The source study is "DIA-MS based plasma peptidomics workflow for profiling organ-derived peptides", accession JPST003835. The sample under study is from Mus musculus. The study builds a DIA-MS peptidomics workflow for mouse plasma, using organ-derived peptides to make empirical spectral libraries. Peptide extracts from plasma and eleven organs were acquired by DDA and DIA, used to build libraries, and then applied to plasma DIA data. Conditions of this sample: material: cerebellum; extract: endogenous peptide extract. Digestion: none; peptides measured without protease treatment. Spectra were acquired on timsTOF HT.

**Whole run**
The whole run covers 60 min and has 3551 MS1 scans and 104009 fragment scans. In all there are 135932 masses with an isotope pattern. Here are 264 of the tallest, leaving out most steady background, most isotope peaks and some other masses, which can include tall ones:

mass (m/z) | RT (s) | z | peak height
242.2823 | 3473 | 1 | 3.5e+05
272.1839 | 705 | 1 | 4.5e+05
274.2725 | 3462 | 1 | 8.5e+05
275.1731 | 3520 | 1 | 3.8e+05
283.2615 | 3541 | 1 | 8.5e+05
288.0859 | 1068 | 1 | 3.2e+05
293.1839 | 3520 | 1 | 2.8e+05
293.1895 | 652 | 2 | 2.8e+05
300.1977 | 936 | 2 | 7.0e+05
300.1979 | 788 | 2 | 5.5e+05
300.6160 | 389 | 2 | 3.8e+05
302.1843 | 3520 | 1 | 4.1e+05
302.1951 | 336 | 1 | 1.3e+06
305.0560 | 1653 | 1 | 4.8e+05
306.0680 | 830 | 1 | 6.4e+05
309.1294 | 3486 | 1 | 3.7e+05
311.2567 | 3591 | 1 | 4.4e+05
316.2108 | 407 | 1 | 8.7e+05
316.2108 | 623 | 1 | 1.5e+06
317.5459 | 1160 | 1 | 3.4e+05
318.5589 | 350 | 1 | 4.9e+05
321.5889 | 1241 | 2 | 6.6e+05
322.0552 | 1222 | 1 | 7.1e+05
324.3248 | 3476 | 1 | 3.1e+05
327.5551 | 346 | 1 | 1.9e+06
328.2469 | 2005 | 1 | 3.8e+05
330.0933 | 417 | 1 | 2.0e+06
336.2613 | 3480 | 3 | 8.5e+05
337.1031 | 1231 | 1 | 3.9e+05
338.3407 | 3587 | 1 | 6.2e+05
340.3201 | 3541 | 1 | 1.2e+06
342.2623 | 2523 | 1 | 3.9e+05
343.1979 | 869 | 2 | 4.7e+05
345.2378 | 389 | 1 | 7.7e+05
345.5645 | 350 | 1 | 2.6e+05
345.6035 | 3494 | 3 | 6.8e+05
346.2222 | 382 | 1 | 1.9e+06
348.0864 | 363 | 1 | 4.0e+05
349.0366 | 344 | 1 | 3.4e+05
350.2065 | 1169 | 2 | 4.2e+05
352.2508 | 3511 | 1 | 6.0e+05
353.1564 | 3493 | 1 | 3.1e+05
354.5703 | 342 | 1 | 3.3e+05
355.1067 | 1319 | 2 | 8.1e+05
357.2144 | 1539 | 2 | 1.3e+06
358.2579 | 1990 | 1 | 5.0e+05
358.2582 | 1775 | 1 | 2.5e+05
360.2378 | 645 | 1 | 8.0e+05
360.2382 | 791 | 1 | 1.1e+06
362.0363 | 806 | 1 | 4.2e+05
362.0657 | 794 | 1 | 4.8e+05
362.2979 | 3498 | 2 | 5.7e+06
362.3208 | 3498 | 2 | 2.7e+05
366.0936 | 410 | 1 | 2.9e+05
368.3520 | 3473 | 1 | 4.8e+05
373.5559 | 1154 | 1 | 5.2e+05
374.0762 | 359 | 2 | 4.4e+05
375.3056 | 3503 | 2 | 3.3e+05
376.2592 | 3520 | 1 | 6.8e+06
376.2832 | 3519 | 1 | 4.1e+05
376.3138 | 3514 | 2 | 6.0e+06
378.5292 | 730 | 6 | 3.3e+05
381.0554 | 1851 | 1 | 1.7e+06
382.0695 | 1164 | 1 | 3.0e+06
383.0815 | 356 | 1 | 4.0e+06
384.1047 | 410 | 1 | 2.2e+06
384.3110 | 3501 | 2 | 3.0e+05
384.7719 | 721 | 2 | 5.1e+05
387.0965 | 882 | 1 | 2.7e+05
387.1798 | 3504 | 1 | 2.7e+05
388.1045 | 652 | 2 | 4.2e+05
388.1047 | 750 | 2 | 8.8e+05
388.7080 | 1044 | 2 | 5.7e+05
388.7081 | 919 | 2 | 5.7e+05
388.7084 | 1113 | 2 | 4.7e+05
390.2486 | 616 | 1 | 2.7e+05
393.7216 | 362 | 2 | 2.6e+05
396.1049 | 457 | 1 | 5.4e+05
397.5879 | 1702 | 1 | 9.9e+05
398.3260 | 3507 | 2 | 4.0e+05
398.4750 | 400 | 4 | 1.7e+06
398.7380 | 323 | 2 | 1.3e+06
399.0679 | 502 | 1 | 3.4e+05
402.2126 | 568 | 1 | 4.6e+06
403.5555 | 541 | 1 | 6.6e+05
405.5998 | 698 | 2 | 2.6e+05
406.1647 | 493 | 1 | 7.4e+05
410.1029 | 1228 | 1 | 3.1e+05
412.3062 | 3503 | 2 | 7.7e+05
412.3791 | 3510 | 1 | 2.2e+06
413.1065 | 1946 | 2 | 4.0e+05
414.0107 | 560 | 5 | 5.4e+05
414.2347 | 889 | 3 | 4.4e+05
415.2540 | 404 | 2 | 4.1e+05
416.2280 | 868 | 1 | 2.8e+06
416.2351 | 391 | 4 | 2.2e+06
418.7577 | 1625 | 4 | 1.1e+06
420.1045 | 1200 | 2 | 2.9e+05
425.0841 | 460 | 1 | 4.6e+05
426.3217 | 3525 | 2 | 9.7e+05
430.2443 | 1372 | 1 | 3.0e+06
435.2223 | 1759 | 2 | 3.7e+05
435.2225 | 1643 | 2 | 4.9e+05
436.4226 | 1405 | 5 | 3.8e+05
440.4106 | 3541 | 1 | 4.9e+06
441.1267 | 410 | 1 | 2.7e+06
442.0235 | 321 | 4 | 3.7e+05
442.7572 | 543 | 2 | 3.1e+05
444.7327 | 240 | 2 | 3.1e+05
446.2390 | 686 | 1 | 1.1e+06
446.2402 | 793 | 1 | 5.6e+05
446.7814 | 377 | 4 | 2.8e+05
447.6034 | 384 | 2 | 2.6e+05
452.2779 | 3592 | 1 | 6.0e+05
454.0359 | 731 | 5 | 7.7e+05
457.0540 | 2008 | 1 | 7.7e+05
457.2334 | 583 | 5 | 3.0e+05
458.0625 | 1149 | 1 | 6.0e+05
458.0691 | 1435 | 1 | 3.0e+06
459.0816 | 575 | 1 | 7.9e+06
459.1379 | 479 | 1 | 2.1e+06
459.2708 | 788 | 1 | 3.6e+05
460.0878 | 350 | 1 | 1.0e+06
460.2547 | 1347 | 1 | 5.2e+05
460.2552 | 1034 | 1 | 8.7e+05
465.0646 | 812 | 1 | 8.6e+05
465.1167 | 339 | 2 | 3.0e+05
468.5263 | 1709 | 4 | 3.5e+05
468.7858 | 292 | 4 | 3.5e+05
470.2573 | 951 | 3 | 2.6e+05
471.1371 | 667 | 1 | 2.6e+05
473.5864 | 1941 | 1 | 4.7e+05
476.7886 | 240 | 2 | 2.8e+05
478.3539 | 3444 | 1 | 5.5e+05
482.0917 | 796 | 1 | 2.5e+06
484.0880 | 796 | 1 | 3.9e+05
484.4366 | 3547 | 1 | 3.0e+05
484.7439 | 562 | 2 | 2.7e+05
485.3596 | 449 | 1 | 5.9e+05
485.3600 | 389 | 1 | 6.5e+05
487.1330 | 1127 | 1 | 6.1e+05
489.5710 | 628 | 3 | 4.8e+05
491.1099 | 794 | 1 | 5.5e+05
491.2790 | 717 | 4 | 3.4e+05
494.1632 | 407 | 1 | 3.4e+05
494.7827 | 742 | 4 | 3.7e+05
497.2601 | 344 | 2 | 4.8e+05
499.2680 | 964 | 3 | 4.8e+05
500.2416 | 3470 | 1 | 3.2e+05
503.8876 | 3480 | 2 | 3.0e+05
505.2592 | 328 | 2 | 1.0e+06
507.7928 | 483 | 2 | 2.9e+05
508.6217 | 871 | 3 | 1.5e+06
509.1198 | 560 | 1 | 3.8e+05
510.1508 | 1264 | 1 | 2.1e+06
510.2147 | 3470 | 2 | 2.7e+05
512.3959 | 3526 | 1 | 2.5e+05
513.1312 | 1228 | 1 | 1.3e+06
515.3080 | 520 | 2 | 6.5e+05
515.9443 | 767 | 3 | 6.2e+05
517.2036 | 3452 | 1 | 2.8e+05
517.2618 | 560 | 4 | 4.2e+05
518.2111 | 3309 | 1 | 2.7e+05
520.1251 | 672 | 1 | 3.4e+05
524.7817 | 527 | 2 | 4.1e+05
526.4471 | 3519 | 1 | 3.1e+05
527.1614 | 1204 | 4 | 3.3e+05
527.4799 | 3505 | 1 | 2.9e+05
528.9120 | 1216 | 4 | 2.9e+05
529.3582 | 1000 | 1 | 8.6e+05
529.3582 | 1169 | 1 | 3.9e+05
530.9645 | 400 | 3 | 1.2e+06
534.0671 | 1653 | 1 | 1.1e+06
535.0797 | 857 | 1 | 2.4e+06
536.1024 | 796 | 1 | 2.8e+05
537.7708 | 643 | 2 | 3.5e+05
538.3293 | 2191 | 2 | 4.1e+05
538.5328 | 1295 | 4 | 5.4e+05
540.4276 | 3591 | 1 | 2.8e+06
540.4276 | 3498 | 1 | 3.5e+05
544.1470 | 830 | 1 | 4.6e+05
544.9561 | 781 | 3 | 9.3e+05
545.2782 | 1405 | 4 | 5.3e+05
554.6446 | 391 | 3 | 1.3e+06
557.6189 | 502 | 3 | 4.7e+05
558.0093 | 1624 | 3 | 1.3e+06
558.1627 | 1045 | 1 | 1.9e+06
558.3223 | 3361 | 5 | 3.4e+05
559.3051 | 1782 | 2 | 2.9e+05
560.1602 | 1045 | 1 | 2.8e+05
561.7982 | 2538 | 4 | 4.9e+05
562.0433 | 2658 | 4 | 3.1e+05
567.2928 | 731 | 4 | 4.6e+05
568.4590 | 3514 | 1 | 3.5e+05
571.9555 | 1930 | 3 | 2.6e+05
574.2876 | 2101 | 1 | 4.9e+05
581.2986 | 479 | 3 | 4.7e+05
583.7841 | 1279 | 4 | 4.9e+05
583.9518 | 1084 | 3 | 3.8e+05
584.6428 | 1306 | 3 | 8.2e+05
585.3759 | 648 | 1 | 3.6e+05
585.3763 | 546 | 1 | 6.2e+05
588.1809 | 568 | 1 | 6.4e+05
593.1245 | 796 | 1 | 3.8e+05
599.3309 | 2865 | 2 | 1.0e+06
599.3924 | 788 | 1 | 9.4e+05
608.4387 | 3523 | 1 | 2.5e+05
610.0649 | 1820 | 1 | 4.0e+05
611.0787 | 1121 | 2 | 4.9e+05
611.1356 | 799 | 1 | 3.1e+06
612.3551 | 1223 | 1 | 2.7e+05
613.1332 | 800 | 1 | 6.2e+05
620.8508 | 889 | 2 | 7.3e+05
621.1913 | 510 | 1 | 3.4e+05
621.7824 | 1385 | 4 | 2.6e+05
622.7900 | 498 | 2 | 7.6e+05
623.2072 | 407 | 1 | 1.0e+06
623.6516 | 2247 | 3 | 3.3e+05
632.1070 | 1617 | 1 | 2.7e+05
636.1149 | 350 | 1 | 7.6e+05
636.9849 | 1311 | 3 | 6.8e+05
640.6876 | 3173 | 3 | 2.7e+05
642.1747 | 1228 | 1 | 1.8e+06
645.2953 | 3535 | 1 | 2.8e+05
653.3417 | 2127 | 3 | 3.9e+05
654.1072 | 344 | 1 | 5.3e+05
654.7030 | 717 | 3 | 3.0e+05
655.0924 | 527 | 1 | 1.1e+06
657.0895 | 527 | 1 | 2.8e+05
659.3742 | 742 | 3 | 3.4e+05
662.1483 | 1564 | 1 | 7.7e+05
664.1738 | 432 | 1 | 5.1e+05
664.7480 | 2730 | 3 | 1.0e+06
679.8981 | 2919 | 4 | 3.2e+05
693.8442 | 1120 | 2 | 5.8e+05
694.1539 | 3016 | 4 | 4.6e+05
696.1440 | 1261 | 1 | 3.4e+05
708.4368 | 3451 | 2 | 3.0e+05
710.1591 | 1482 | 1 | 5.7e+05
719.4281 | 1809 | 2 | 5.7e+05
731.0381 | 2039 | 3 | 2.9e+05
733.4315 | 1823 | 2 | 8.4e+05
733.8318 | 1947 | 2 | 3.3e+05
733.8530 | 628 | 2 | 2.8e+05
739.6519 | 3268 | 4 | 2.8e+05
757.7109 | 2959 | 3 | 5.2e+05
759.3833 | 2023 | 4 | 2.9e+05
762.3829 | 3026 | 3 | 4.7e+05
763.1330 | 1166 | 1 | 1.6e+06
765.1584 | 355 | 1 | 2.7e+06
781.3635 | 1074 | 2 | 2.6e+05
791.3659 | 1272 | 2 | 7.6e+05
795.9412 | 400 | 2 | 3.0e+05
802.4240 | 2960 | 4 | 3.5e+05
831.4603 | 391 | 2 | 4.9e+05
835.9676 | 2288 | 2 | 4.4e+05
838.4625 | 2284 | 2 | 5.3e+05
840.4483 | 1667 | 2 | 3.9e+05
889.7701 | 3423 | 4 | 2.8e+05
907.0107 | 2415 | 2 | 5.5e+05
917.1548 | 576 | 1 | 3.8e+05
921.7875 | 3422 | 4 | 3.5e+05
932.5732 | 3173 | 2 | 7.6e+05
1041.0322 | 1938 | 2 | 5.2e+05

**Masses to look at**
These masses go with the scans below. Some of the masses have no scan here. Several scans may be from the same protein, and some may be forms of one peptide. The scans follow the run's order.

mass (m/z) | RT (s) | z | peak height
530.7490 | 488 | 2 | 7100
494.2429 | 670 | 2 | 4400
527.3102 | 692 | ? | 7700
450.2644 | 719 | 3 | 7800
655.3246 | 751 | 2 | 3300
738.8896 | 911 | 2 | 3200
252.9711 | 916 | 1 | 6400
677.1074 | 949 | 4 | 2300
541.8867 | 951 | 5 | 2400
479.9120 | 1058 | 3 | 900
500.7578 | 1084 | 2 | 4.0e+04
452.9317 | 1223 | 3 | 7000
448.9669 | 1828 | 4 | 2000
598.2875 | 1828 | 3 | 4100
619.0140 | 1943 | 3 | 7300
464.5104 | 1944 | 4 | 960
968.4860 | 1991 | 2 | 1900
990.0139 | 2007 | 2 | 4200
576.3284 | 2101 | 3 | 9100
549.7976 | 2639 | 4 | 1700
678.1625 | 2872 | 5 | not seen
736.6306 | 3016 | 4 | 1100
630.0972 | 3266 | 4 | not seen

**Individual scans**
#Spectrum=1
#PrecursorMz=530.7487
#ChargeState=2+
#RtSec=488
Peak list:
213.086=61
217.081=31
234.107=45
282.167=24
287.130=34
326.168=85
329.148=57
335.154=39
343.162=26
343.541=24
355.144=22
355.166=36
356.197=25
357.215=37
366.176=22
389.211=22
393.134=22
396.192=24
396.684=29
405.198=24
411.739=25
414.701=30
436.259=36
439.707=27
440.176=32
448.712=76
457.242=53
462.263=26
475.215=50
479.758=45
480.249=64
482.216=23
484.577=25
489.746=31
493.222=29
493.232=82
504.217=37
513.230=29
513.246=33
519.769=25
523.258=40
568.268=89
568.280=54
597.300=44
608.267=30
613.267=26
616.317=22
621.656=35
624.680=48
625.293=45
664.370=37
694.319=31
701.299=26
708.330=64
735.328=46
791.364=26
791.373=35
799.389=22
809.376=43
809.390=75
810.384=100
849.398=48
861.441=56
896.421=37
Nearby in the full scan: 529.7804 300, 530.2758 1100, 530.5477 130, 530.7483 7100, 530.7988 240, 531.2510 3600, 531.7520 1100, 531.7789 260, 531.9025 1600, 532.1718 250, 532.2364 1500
What each peak is: 234.107 y2, 335.154 y3, 493.222 y5, 735.328 y8, 213.086 b2, 326.168 b3, 568.268 b6, 625.293 b7, 217.081 y2-NH3, 475.215 y5-H2O, 608.267 b7-NH3, 708.330 b8-H2O, 809.376 b9-H2O, 343.162 int. DIGG
Best hit: PDIGGQGTTSQ
Conf.: firm

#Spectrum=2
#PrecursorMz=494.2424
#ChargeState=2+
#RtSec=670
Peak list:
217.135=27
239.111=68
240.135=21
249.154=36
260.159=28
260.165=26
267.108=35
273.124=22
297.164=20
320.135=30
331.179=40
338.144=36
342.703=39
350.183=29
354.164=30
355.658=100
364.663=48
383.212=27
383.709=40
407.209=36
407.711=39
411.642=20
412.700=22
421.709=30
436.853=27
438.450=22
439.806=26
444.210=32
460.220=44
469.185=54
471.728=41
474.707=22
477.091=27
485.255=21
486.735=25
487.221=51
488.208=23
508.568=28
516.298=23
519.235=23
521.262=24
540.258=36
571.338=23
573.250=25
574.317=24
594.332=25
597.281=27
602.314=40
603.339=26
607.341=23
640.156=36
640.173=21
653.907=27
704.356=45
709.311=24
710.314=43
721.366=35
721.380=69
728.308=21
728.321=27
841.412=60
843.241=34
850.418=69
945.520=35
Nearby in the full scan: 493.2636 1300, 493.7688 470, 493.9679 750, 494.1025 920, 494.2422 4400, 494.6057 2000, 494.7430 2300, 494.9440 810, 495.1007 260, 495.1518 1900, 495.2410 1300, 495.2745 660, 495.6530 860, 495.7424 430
What each peak is: 260.159 y2, 721.380 y6, 850.418 y7, 267.108 b2, 338.144 b3, 469.185 b4, 597.281 b5, 728.321 b6, 364.663 b6²⁺, 841.412 b7, 704.356 y6-NH3, 320.135 b3-H2O, 710.314 b6-H2O, 355.658 b6-H2O²⁺, 239.111 a2, 331.179 int. AMK, 460.220 int. EAMK
Best hit: HEAMKMLQ
Conf.: firm

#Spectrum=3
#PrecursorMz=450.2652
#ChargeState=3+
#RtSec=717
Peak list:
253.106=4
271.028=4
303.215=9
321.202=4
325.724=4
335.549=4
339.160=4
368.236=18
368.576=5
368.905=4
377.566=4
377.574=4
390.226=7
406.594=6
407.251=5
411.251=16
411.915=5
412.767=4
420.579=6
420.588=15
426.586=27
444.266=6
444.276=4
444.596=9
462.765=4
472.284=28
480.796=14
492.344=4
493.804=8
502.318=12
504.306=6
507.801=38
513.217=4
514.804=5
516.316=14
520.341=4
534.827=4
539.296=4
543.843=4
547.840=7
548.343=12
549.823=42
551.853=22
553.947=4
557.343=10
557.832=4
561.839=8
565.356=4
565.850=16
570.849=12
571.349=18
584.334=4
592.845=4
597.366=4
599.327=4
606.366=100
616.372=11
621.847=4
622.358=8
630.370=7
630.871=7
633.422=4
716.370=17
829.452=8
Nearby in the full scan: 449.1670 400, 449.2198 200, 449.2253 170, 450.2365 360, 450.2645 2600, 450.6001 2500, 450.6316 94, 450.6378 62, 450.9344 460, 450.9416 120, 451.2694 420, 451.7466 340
What each peak is: 716.370 y7, 829.452 y8, 549.823 y10²⁺, 606.366 y11²⁺, 407.251 b3, 520.341 b4, 633.422 b5, 480.796 b8²⁺, 516.316 b9²⁺, 565.850 b10²⁺, 630.370 b11²⁺, 462.765 y9-H2O²⁺, 597.366 y11-H2O²⁺, 390.226 b3-NH3, 472.284 b8-NH3²⁺, 507.801 b9-NH3²⁺, 557.343 b10-NH3²⁺, 492.344 a4, 444.266 parent-H2O³⁺, 444.596 parent-H2O³⁺ iso1, 630.871 b11²⁺ iso1
Best hit: HIRIINGRAVEA
Conf.: firm

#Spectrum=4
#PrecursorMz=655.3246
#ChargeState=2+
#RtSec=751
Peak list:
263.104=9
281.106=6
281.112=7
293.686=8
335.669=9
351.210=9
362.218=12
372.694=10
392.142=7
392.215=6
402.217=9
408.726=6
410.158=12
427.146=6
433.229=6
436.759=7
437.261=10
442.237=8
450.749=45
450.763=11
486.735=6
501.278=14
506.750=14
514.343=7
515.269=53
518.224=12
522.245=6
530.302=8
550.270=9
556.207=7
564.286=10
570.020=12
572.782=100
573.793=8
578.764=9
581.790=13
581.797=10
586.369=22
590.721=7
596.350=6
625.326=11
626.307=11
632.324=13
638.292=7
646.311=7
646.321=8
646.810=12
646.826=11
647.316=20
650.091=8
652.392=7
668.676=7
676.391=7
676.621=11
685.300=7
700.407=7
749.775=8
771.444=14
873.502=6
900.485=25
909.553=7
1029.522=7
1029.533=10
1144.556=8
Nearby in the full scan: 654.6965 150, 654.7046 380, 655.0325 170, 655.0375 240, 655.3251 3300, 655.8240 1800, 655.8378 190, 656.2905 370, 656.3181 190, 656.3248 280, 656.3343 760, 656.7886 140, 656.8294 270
What each peak is: 281.112 y2, 410.158 y3, 586.369 b5, 293.686 b5²⁺, 700.407 b6, 771.444 b7, 900.485 b8, 450.749 b8²⁺, 1029.533 b9, 515.269 b9²⁺, 1144.556 b10, 572.782 b10²⁺, 263.104 y2-H2O, 392.142 y3-H2O, 442.237 b8-NH3²⁺, 506.750 b9-NH3²⁺, 646.321 parent-H2O²⁺, 646.810 parent-NH3²⁺, 646.826 parent-H2O²⁺ iso1
Best hit: KSRTLNAEEDF
Conf.: firm

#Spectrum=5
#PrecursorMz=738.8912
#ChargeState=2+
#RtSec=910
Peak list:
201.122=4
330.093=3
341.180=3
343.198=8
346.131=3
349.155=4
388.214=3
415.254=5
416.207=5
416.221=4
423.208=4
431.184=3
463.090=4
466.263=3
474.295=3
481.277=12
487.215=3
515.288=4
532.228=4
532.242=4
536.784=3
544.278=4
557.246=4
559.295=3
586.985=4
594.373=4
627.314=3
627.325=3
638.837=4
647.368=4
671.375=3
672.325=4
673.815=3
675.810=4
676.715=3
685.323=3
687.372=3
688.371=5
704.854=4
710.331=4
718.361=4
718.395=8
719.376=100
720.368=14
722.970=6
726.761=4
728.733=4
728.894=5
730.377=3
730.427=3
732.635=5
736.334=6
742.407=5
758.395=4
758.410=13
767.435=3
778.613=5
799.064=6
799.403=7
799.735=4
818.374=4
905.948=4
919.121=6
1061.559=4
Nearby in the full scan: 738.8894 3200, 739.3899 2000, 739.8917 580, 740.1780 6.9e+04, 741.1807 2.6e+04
What each peak is: 719.376 y7, 1061.559 y10, 638.837 y12²⁺, 201.122 b2, 416.207 b4, 544.278 b5, 758.410 b7, 627.314 b6-H2O, 730.377 parent-NH3²⁺, 343.198 int. QTI, 481.277 int. PPSAK
Best hit: ISSQQTIPPSAKYG
Conf.: good

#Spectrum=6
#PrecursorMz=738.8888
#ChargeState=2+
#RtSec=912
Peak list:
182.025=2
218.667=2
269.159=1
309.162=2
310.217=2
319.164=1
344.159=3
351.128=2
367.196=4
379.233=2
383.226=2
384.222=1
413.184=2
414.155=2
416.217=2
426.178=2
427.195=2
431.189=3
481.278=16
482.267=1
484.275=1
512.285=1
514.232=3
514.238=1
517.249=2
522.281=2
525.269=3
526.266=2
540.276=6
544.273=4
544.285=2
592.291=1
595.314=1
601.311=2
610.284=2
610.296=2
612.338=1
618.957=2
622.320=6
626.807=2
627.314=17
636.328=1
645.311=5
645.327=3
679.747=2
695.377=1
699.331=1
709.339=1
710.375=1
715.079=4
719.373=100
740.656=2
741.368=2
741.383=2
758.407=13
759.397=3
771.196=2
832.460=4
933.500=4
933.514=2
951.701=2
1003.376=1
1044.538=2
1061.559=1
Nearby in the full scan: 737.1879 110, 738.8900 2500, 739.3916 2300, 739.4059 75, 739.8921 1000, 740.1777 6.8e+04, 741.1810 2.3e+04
Same precursor as scan 5 and at about the same time. The peaks in common include that scan's b4, b5, b7, y7 and y10.
What each peak is: 367.196 y3, 525.269 y5, 622.320 y6, 719.373 y7, 832.460 y8, 933.500 y9, 1061.559 y10, 595.314 y11²⁺, 416.217 b4, 544.273 b5, 645.327 b6, 758.407 b7, 1044.538 y10-NH3, 522.281 y10-H2O²⁺, 526.266 b5-H2O, 627.314 b6-H2O, 741.383 b7-NH3, 344.159 int. SQQ, 384.222 int. PSAK, 431.189 int. SSQQ, 481.278 int. PPSAK
Best hit: ISSQQTIPPSAKYG
Conf.: firm

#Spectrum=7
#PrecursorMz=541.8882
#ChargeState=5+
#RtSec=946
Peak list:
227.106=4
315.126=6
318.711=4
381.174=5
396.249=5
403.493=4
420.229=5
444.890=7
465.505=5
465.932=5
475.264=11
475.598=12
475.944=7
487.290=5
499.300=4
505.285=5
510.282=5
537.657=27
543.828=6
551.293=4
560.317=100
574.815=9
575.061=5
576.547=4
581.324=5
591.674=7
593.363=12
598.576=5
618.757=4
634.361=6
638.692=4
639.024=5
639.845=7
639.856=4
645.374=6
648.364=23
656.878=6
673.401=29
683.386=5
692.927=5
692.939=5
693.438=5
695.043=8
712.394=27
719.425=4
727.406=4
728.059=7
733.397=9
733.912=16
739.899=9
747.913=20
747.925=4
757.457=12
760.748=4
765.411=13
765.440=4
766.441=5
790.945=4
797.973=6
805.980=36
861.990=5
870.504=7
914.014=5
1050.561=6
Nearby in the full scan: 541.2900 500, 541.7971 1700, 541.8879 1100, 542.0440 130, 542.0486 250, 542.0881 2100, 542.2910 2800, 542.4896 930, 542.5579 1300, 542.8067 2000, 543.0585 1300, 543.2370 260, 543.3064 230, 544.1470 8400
What each peak is: 487.290 y7²⁺, 543.828 y8²⁺, 593.363 y9²⁺, 692.927 y11²⁺, 757.457 y12²⁺, 805.980 y13²⁺, 537.657 y13³⁺, 870.504 y14²⁺, 914.014 y15²⁺, 638.692 y16³⁺, 1050.561 y18²⁺, 765.411 y20³⁺, 315.126 b3, 861.990 y14-NH3²⁺, 381.174 int. PPGE, 639.024 y16³⁺ iso1
Best hit: (+42.01)-SQGPPPGESSEPEAKVLHTKRLYR
Conf.: firm

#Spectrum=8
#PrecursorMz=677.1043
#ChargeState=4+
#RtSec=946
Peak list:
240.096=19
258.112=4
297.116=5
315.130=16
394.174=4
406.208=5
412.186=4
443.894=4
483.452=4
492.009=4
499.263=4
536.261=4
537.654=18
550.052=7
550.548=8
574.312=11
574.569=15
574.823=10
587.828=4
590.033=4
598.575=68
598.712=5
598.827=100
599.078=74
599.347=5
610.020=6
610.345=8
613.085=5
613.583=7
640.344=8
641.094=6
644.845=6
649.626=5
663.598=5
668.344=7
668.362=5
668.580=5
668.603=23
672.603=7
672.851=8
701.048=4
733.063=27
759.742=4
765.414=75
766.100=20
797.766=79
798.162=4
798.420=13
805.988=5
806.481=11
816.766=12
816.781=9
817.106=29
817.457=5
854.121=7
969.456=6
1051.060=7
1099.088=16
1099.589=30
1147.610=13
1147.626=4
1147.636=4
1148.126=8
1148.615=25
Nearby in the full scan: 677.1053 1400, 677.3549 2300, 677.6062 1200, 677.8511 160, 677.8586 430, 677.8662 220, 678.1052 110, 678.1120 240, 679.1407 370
The same neutral mass as scan 7, at another charge and at about the same time. Shared peaks include that scan's b3, y13²⁺, y13³⁺ and y20³⁺.
What each peak is: 805.988 y13²⁺, 537.654 y13³⁺, 1099.088 y19²⁺, 733.063 y19³⁺, 1147.610 y20²⁺, 765.414 y20³⁺, 797.766 y21³⁺, 598.575 y21⁴⁺, 816.766 y22³⁺, 644.845 y23⁴⁺, 258.112 b2, 315.130 b3, 412.186 b4, 240.096 b2-H2O, 297.116 b3-H2O, 394.174 b4-H2O, 672.603 parent-H2O⁴⁺, 672.851 parent-NH3⁴⁺, 598.827 y21⁴⁺ iso1, 599.078 y21⁴⁺ iso2, 817.106 y22³⁺ iso1, 1099.589 y19²⁺ iso1
Best hit: (+42.01)-SQGPPPGESSEPEAKVLHTKRLYR
Conf.: tentative

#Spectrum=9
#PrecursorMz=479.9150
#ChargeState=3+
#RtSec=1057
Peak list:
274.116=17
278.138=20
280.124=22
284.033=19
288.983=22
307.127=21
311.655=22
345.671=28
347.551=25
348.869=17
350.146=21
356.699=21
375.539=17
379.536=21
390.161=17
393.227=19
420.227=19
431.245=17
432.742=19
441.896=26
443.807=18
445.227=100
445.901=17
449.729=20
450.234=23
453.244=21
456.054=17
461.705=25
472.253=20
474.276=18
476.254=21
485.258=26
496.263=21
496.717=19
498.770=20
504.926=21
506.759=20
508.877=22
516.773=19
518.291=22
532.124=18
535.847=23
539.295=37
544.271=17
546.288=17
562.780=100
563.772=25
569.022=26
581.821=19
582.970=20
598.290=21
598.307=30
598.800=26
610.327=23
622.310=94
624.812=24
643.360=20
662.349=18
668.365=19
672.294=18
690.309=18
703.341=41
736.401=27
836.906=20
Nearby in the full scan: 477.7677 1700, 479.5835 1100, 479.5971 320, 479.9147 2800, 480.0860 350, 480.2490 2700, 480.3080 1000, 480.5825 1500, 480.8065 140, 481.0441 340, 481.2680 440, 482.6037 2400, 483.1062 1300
What each peak is: 485.258 y3, 622.310 y4, 311.655 y4²⁺, 449.729 y6²⁺, 562.780 y8²⁺, 598.290 y9²⁺, 662.349 y10²⁺, 703.341 b6, 393.227 b4-H2O, 546.288 b9-H2O²⁺, 450.234 y6²⁺ iso1
Best hit: NKAPEYLHRFY
Conf.: firm

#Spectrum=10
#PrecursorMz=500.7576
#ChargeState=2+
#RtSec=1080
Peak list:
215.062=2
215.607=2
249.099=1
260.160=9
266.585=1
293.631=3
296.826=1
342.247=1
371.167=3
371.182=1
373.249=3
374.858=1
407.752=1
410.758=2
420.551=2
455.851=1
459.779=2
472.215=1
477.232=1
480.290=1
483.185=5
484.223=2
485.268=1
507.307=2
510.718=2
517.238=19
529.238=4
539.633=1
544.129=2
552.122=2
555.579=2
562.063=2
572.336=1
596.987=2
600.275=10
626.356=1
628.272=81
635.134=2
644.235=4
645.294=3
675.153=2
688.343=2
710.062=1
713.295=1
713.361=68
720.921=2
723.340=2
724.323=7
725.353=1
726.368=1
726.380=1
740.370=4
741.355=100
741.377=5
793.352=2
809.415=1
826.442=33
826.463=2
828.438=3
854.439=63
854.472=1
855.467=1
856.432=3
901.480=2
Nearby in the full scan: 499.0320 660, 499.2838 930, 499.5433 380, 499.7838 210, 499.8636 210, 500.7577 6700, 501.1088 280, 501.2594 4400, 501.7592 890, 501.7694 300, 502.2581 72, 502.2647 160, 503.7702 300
What each peak is: 260.160 y3, 373.249 y4, 371.167 b6, 628.272 b8, 741.355 b9, 854.439 b10, 741.377 y8-NH3, 723.340 b9-H2O, 724.323 b9-NH3, 600.275 a8, 713.361 a9, 826.442 a10
Best hit: GGAGGAEQLLGA
Conf.: good

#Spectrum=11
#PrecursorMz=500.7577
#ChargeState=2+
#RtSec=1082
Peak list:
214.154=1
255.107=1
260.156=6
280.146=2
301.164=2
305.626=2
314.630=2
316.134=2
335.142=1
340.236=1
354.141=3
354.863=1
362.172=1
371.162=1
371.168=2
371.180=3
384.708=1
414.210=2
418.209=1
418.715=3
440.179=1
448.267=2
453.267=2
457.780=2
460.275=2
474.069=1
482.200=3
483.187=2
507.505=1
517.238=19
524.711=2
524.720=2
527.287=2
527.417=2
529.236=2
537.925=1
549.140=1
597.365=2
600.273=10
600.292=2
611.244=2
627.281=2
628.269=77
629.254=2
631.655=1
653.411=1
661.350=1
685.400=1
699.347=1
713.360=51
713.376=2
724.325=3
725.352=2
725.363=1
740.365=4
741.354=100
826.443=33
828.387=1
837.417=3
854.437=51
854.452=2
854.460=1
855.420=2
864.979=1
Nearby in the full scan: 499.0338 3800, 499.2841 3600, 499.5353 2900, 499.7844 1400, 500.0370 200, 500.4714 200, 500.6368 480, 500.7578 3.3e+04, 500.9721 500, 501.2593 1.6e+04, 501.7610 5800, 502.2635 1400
The same precursor as scan 10 and at about the same time. Shared peaks include that scan's b6, b8, b9 and b10.
What each peak is: 371.168 b6, 628.269 b8, 741.354 b9, 854.437 b10, 482.200 b7-H2O, 611.244 b8-NH3, 724.325 b9-NH3, 837.417 b10-NH3, 600.273 a8, 713.360 a9, 826.443 a10
Best hit: GGAGGAEQLLGA
Conf.: good

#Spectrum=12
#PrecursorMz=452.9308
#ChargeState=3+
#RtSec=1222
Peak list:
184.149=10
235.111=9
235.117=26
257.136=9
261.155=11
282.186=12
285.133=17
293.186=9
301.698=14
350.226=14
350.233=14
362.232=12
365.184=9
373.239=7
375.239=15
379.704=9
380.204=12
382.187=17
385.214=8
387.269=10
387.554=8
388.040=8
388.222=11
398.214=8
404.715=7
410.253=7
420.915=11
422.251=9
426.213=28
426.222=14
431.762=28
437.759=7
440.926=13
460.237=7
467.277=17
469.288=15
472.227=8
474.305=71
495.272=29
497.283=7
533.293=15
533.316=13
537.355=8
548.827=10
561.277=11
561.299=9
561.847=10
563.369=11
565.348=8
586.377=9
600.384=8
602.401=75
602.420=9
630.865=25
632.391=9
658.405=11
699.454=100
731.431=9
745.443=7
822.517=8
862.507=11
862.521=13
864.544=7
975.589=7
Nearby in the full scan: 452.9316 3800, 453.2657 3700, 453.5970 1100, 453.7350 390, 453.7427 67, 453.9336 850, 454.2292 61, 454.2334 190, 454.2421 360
What each peak is: 387.269 y3, 474.305 y4, 602.401 y5, 301.698 y5²⁺, 699.454 y6, 350.226 y6²⁺, 862.521 y7, 431.762 y7²⁺, 975.589 y8, 561.847 y9²⁺, 235.117 b2, 382.187 b3, 495.272 b4, 293.186 y5-NH3²⁺, 467.277 a4, 285.133 int. HF, 469.288 int. PKSR
Best hit: PHFLYPKSRLV
Conf.: firm

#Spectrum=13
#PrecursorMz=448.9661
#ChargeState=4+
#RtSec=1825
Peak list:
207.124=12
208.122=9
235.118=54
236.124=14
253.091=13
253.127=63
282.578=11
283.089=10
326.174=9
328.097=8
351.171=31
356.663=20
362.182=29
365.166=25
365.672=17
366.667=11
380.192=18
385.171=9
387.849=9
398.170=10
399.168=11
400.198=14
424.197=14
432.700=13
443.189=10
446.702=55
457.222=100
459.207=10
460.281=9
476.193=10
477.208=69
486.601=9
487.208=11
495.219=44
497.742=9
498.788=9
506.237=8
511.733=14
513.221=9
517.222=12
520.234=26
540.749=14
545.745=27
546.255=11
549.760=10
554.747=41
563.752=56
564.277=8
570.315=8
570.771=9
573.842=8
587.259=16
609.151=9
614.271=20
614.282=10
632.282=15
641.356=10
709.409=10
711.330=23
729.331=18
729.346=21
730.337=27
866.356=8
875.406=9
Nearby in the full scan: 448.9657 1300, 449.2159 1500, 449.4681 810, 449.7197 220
What each peak is: 253.127 y2, 400.198 y3, 457.222 y4, 380.192 b3, 495.219 b4, 729.331 b6, 365.166 b6²⁺, 446.702 b7²⁺, 520.234 b8²⁺, 563.752 b9²⁺, 235.118 y2-H2O, 362.182 b3-H2O, 477.208 b4-H2O, 554.747 b9-H2O²⁺, 253.091 int. HD, 398.170 int. YFS, 487.208 int. HDPH, 632.282 int. PHYFS
Best hit: ELHDPHYFSPIGFPH
Conf.: firm

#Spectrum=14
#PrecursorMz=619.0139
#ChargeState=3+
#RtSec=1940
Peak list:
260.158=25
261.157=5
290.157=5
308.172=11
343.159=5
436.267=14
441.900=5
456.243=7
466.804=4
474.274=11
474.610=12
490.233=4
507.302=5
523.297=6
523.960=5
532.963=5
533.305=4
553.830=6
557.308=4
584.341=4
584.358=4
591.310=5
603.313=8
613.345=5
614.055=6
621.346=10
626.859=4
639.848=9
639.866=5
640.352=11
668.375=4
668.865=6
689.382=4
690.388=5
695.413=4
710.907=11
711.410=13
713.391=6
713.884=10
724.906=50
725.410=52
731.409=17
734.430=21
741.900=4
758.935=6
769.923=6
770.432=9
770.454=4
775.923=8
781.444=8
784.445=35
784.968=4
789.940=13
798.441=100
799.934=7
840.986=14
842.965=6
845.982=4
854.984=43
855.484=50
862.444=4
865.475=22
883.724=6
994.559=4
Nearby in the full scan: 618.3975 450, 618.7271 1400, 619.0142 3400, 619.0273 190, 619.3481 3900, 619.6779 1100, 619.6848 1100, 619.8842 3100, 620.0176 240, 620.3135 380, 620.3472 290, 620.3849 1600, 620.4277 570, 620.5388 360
What each peak is: 260.158 y2, 842.965 y15²⁺, 308.172 b3, 436.267 b4, 507.302 b5, 621.346 b6, 734.430 b7, 865.475 b8, 553.830 b10²⁺, 639.848 b12²⁺, 724.906 b14²⁺, 798.441 b15²⁺, 854.984 b16²⁺, 290.157 b3-H2O, 845.982 b16-H2O²⁺, 613.345 parent-NH3³⁺, 261.157 int. LF, 343.159 int. LGDG, 640.352 b12²⁺ iso1, 725.410 b14²⁺ iso1, 855.484 b16²⁺ iso1
Best hit: AVHKANIMKLGDGLFLQ
Conf.: firm

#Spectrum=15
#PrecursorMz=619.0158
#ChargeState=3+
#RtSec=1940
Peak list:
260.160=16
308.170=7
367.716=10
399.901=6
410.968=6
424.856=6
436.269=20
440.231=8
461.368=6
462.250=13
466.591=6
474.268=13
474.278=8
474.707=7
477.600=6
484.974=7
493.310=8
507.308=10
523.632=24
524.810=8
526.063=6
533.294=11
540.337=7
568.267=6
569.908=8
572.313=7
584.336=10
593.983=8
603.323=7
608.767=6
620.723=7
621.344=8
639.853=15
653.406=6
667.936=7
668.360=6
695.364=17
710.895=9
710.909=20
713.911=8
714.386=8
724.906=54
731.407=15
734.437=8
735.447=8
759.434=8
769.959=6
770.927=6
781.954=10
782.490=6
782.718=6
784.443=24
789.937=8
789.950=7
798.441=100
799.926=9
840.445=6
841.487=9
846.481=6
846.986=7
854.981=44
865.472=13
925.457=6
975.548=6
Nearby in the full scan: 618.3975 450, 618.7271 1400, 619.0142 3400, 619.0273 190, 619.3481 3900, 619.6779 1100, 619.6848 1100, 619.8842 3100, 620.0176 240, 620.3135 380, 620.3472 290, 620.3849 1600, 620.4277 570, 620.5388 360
Same precursor as scan 14 and at about the same time. The peaks in common include that scan's b6, b7, b8, b12²⁺, b14²⁺, b15²⁺, b16²⁺ and y2.
What each peak is: 260.160 y2, 308.170 b3, 436.269 b4, 507.308 b5, 621.344 b6, 734.437 b7, 367.716 b7²⁺, 865.472 b8, 639.853 b12²⁺, 668.360 b13²⁺, 724.906 b14²⁺, 798.441 b15²⁺, 854.981 b16²⁺, 975.548 b9-H2O, 789.937 b15-NH3²⁺, 846.481 b16-NH3²⁺, 846.986 b16-NH3²⁺ iso1
Best hit: AVHKANIMKLGDGLFLQ
Conf.: firm

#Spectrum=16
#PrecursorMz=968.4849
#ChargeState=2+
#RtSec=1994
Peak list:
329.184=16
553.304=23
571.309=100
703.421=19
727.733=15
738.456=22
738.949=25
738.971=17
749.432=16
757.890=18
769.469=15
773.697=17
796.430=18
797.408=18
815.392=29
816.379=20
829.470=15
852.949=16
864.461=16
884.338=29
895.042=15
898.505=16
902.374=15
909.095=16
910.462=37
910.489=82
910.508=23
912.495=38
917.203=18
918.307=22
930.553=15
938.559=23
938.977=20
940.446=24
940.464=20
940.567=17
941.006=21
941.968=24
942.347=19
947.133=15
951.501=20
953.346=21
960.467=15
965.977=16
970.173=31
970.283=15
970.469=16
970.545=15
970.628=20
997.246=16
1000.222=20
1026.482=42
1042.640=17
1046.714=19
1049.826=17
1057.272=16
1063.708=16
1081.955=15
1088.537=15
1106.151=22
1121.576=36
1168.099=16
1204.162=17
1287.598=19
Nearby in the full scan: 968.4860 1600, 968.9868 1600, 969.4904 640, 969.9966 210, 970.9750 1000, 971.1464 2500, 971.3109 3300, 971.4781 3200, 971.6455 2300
What each peak is: 815.392 y9, 1026.482 y11, 571.309 b5, 797.408 b7, 910.489 b8, 1121.576 b10, 553.304 b5-H2O, 329.184 int. SLQ
Best hit: LSLQEPELPNPPQASAASS
Conf.: tentative

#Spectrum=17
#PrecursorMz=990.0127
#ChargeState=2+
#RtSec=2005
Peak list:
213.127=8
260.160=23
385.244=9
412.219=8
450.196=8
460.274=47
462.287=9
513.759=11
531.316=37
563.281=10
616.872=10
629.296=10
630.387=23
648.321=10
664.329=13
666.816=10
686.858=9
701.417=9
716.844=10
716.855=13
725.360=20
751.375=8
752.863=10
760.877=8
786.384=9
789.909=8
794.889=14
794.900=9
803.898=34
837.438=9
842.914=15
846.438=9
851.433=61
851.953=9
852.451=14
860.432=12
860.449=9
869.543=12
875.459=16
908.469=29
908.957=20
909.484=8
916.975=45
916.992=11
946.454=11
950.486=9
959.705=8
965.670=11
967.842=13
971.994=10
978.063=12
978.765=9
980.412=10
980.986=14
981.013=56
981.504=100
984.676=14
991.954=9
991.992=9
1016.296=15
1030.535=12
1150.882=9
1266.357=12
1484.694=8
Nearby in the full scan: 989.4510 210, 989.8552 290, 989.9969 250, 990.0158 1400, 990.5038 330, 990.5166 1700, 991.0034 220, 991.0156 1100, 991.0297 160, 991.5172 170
What each peak is: 260.160 y2, 460.274 y4, 531.316 y5, 630.387 y6, 701.417 y7, 875.459 y17²⁺, 450.196 b4, 563.281 b5, 664.329 b6, 803.898 b16²⁺, 860.432 b17²⁺, 916.975 b18²⁺, 666.816 b13-NH3²⁺, 751.375 b15-H2O²⁺, 794.889 b16-H2O²⁺, 851.433 b17-H2O²⁺, 908.469 b18-NH3²⁺, 981.013 parent-H2O²⁺, 981.504 parent-NH3²⁺, 385.244 int. ASLL
Best hit: QTYGLTGSQDRAAVASLLQ
Conf.: firm

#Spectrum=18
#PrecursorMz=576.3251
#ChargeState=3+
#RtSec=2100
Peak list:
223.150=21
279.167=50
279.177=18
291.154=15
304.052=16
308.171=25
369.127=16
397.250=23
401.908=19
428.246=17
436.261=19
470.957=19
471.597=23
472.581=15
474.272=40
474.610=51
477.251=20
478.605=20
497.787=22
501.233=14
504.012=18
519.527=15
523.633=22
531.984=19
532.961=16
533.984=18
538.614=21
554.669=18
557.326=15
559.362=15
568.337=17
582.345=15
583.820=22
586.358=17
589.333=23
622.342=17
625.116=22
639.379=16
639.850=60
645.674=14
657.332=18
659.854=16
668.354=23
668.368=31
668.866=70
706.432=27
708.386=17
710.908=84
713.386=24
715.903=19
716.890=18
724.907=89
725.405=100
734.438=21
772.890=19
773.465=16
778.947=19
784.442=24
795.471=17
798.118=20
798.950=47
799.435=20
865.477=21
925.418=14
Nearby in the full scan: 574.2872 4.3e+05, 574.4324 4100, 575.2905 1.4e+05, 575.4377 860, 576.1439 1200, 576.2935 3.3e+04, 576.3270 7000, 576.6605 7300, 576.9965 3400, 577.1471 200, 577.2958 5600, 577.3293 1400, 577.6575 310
Against scan 14, the neutral mass is about 128.07 Da lighter. Shared peaks include that scan's b3, b4, b7, b8, b12²⁺ and b14²⁺. Shifted by that mass, divided by the ion's charge: scan 14's y15²⁺ to 778.947 (y14²⁺ here).
What each peak is: 279.167 y2, 778.947 y14²⁺, 308.171 b3, 436.261 b4, 734.438 b7, 865.477 b8, 582.345 b11²⁺, 639.850 b12²⁺, 668.368 b13²⁺, 724.907 b14²⁺, 659.854 b13-NH3²⁺, 715.903 b14-H2O²⁺, 725.405 b14²⁺ iso1
Best hit: AVHKANIMKLGDGLFL
Conf.: firm

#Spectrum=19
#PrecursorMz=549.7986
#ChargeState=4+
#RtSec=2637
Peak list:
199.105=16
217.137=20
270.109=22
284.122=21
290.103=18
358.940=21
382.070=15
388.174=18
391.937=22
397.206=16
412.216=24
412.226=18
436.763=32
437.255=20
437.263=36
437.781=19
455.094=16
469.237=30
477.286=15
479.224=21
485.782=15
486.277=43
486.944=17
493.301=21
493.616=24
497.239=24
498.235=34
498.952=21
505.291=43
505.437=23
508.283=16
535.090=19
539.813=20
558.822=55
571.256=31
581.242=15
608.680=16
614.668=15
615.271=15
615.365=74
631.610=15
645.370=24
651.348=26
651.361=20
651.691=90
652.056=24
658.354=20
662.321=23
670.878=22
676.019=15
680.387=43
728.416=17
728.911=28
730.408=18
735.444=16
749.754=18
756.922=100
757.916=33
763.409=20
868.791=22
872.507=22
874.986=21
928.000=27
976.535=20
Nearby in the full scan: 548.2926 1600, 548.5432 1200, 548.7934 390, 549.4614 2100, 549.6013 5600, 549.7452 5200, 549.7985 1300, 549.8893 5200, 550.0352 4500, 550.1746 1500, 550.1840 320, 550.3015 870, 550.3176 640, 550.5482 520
What each peak is: 508.283 y4, 735.444 y6, 872.507 y7, 436.763 y7²⁺, 493.301 y8²⁺, 558.822 y9²⁺, 615.365 y10²⁺, 728.416 y12²⁺, 756.922 y13²⁺, 928.000 y17²⁺, 976.535 y18²⁺, 651.348 y18³⁺, 571.256 b6, 670.878 y11-H2O²⁺, 217.137 a2, 270.109 int. PGD, 397.206 int. IGPE, 497.239 int. PGDGIG
Best hit: MIPGDGIGPELMLHVKSVFR
Conf.: firm

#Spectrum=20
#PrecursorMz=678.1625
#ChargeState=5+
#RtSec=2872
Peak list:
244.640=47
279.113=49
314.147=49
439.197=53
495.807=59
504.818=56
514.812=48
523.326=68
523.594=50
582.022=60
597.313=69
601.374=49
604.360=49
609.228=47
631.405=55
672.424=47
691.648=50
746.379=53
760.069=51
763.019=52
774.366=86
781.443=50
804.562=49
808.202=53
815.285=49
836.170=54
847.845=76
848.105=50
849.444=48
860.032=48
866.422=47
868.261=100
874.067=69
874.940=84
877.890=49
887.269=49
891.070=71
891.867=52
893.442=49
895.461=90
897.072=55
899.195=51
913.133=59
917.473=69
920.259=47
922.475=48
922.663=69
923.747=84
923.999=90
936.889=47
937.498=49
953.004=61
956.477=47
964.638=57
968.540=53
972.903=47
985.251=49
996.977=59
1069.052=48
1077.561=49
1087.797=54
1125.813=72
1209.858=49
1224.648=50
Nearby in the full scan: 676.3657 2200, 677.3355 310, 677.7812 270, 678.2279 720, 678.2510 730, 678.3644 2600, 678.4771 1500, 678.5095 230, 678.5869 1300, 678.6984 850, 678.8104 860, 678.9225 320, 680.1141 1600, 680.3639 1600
What each peak is: none made
Best hit: no confident match

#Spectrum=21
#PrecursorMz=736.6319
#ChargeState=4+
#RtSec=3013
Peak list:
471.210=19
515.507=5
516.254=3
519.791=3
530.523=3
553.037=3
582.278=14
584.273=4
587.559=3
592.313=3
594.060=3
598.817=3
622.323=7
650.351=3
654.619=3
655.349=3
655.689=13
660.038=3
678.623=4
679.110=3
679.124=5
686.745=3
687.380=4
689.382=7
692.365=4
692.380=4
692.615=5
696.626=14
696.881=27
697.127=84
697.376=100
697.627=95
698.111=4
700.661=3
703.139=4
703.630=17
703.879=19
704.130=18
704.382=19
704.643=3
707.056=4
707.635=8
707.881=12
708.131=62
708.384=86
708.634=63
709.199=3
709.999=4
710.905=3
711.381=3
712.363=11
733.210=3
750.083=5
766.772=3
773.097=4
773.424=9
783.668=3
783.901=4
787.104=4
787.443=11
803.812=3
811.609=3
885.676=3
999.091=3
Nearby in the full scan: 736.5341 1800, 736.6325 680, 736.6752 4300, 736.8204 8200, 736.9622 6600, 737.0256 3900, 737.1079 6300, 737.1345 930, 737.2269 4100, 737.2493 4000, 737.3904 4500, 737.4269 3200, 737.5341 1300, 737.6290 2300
What each peak is: none made
Best hit: no reliable match

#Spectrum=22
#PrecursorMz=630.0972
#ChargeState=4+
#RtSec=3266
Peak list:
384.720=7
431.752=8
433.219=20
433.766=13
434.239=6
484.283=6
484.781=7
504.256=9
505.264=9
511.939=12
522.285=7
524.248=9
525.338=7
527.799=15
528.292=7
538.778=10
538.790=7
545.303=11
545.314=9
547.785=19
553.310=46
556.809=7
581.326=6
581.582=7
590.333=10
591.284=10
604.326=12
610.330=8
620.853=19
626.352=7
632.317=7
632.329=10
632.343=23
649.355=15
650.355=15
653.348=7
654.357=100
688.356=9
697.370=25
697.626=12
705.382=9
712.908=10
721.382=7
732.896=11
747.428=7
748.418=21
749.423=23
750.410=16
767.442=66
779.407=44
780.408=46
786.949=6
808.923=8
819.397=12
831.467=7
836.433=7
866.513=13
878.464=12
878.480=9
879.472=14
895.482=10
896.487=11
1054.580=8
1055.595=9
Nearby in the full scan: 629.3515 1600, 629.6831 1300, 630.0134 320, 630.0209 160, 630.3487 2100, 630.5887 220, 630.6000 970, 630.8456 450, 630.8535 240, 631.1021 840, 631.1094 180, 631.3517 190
What each peak is: 553.310 y4, 654.357 y5, 767.442 y6, 866.513 y7, 484.283 y8²⁺, 527.799 y9²⁺, 590.333 b11²⁺, 750.410 y6-NH3, 581.326 b11-H2O²⁺, 484.781 y8²⁺ iso1
Best hit: PAVHASLDKFLANVSTVLTSKYR
Conf.: good

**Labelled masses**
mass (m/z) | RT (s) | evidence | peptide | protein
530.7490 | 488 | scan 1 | PDIGGQGTTSQ | Idh3g
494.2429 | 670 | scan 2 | HEAMKMLQ | Uba1
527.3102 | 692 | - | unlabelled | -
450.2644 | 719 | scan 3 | HIRIINGRAVEA | Idh3g
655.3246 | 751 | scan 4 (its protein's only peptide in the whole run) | KSRTLNAEEDF | Tars3 (rests on one peptide)
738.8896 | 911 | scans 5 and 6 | ISSQQTIPPSAKYG | Idh3g
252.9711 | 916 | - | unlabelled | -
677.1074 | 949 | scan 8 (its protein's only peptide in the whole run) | (+42.01)-SQGPPPGESSEPEAKVLHTKRLYR (uncertain) | Smg5, if the peptide is right (rests on one peptide)
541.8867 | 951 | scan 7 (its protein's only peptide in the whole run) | (+42.01)-SQGPPPGESSEPEAKVLHTKRLYR | Smg5 (rests on one peptide)
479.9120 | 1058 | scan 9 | NKAPEYLHRFY | G3bp2
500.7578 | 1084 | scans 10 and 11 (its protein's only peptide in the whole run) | GGAGGAEQLLGA | En2 (rests on one peptide)
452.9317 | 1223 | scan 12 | PHFLYPKSRLV | Clu
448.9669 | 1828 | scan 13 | ELHDPHYFSPIGFPH | Clu
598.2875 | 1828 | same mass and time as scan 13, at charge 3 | ELHDPHYFSPIGFPH | Clu
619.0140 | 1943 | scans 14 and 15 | AVHKANIMKLGDGLFLQ | Idh3g
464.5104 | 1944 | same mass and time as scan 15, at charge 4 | AVHKANIMKLGDGLFLQ | Idh3g
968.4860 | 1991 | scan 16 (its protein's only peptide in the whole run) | LSLQEPELPNPPQASAASS (uncertain) | Ctc1, if the peptide is right (rests on one peptide)
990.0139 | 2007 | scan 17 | QTYGLTGSQDRAAVASLLQ | Uba1
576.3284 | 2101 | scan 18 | AVHKANIMKLGDGLFL | Idh3g
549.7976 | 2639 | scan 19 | MIPGDGIGPELMLHVKSVFR | Idh3g
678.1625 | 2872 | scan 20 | unlabelled | -
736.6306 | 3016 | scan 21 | unlabelled | -
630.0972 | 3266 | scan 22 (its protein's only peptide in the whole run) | PAVHASLDKFLANVSTVLTSKYR | HBA of Bos taurus (or a close relative), a contaminant (rests on one peptide)

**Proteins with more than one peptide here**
- Scans 1, 3, 5, 6, 14, 15, 18 and 19: 6 peptides of Isocitrate dehydrogenase [NAD] subunit gamma 1, mitochondrial (Idh3g, P70404). These scans cover residues 39-52, 59-78, 218-234, 364-374 and 382-393 of its 393 residues.
- Scans 2 and 17: 2 peptides of Ubiquitin-like modifier-activating enzyme 1 (Uba1, Q02053). These scans cover residues 64-71 and 774-792 of its 1058 residues.
- Scans 12 and 13: 2 peptides of Clusterin (Clu, Q06890). These scans cover residues 198-212 and 215-225 of its 448 residues.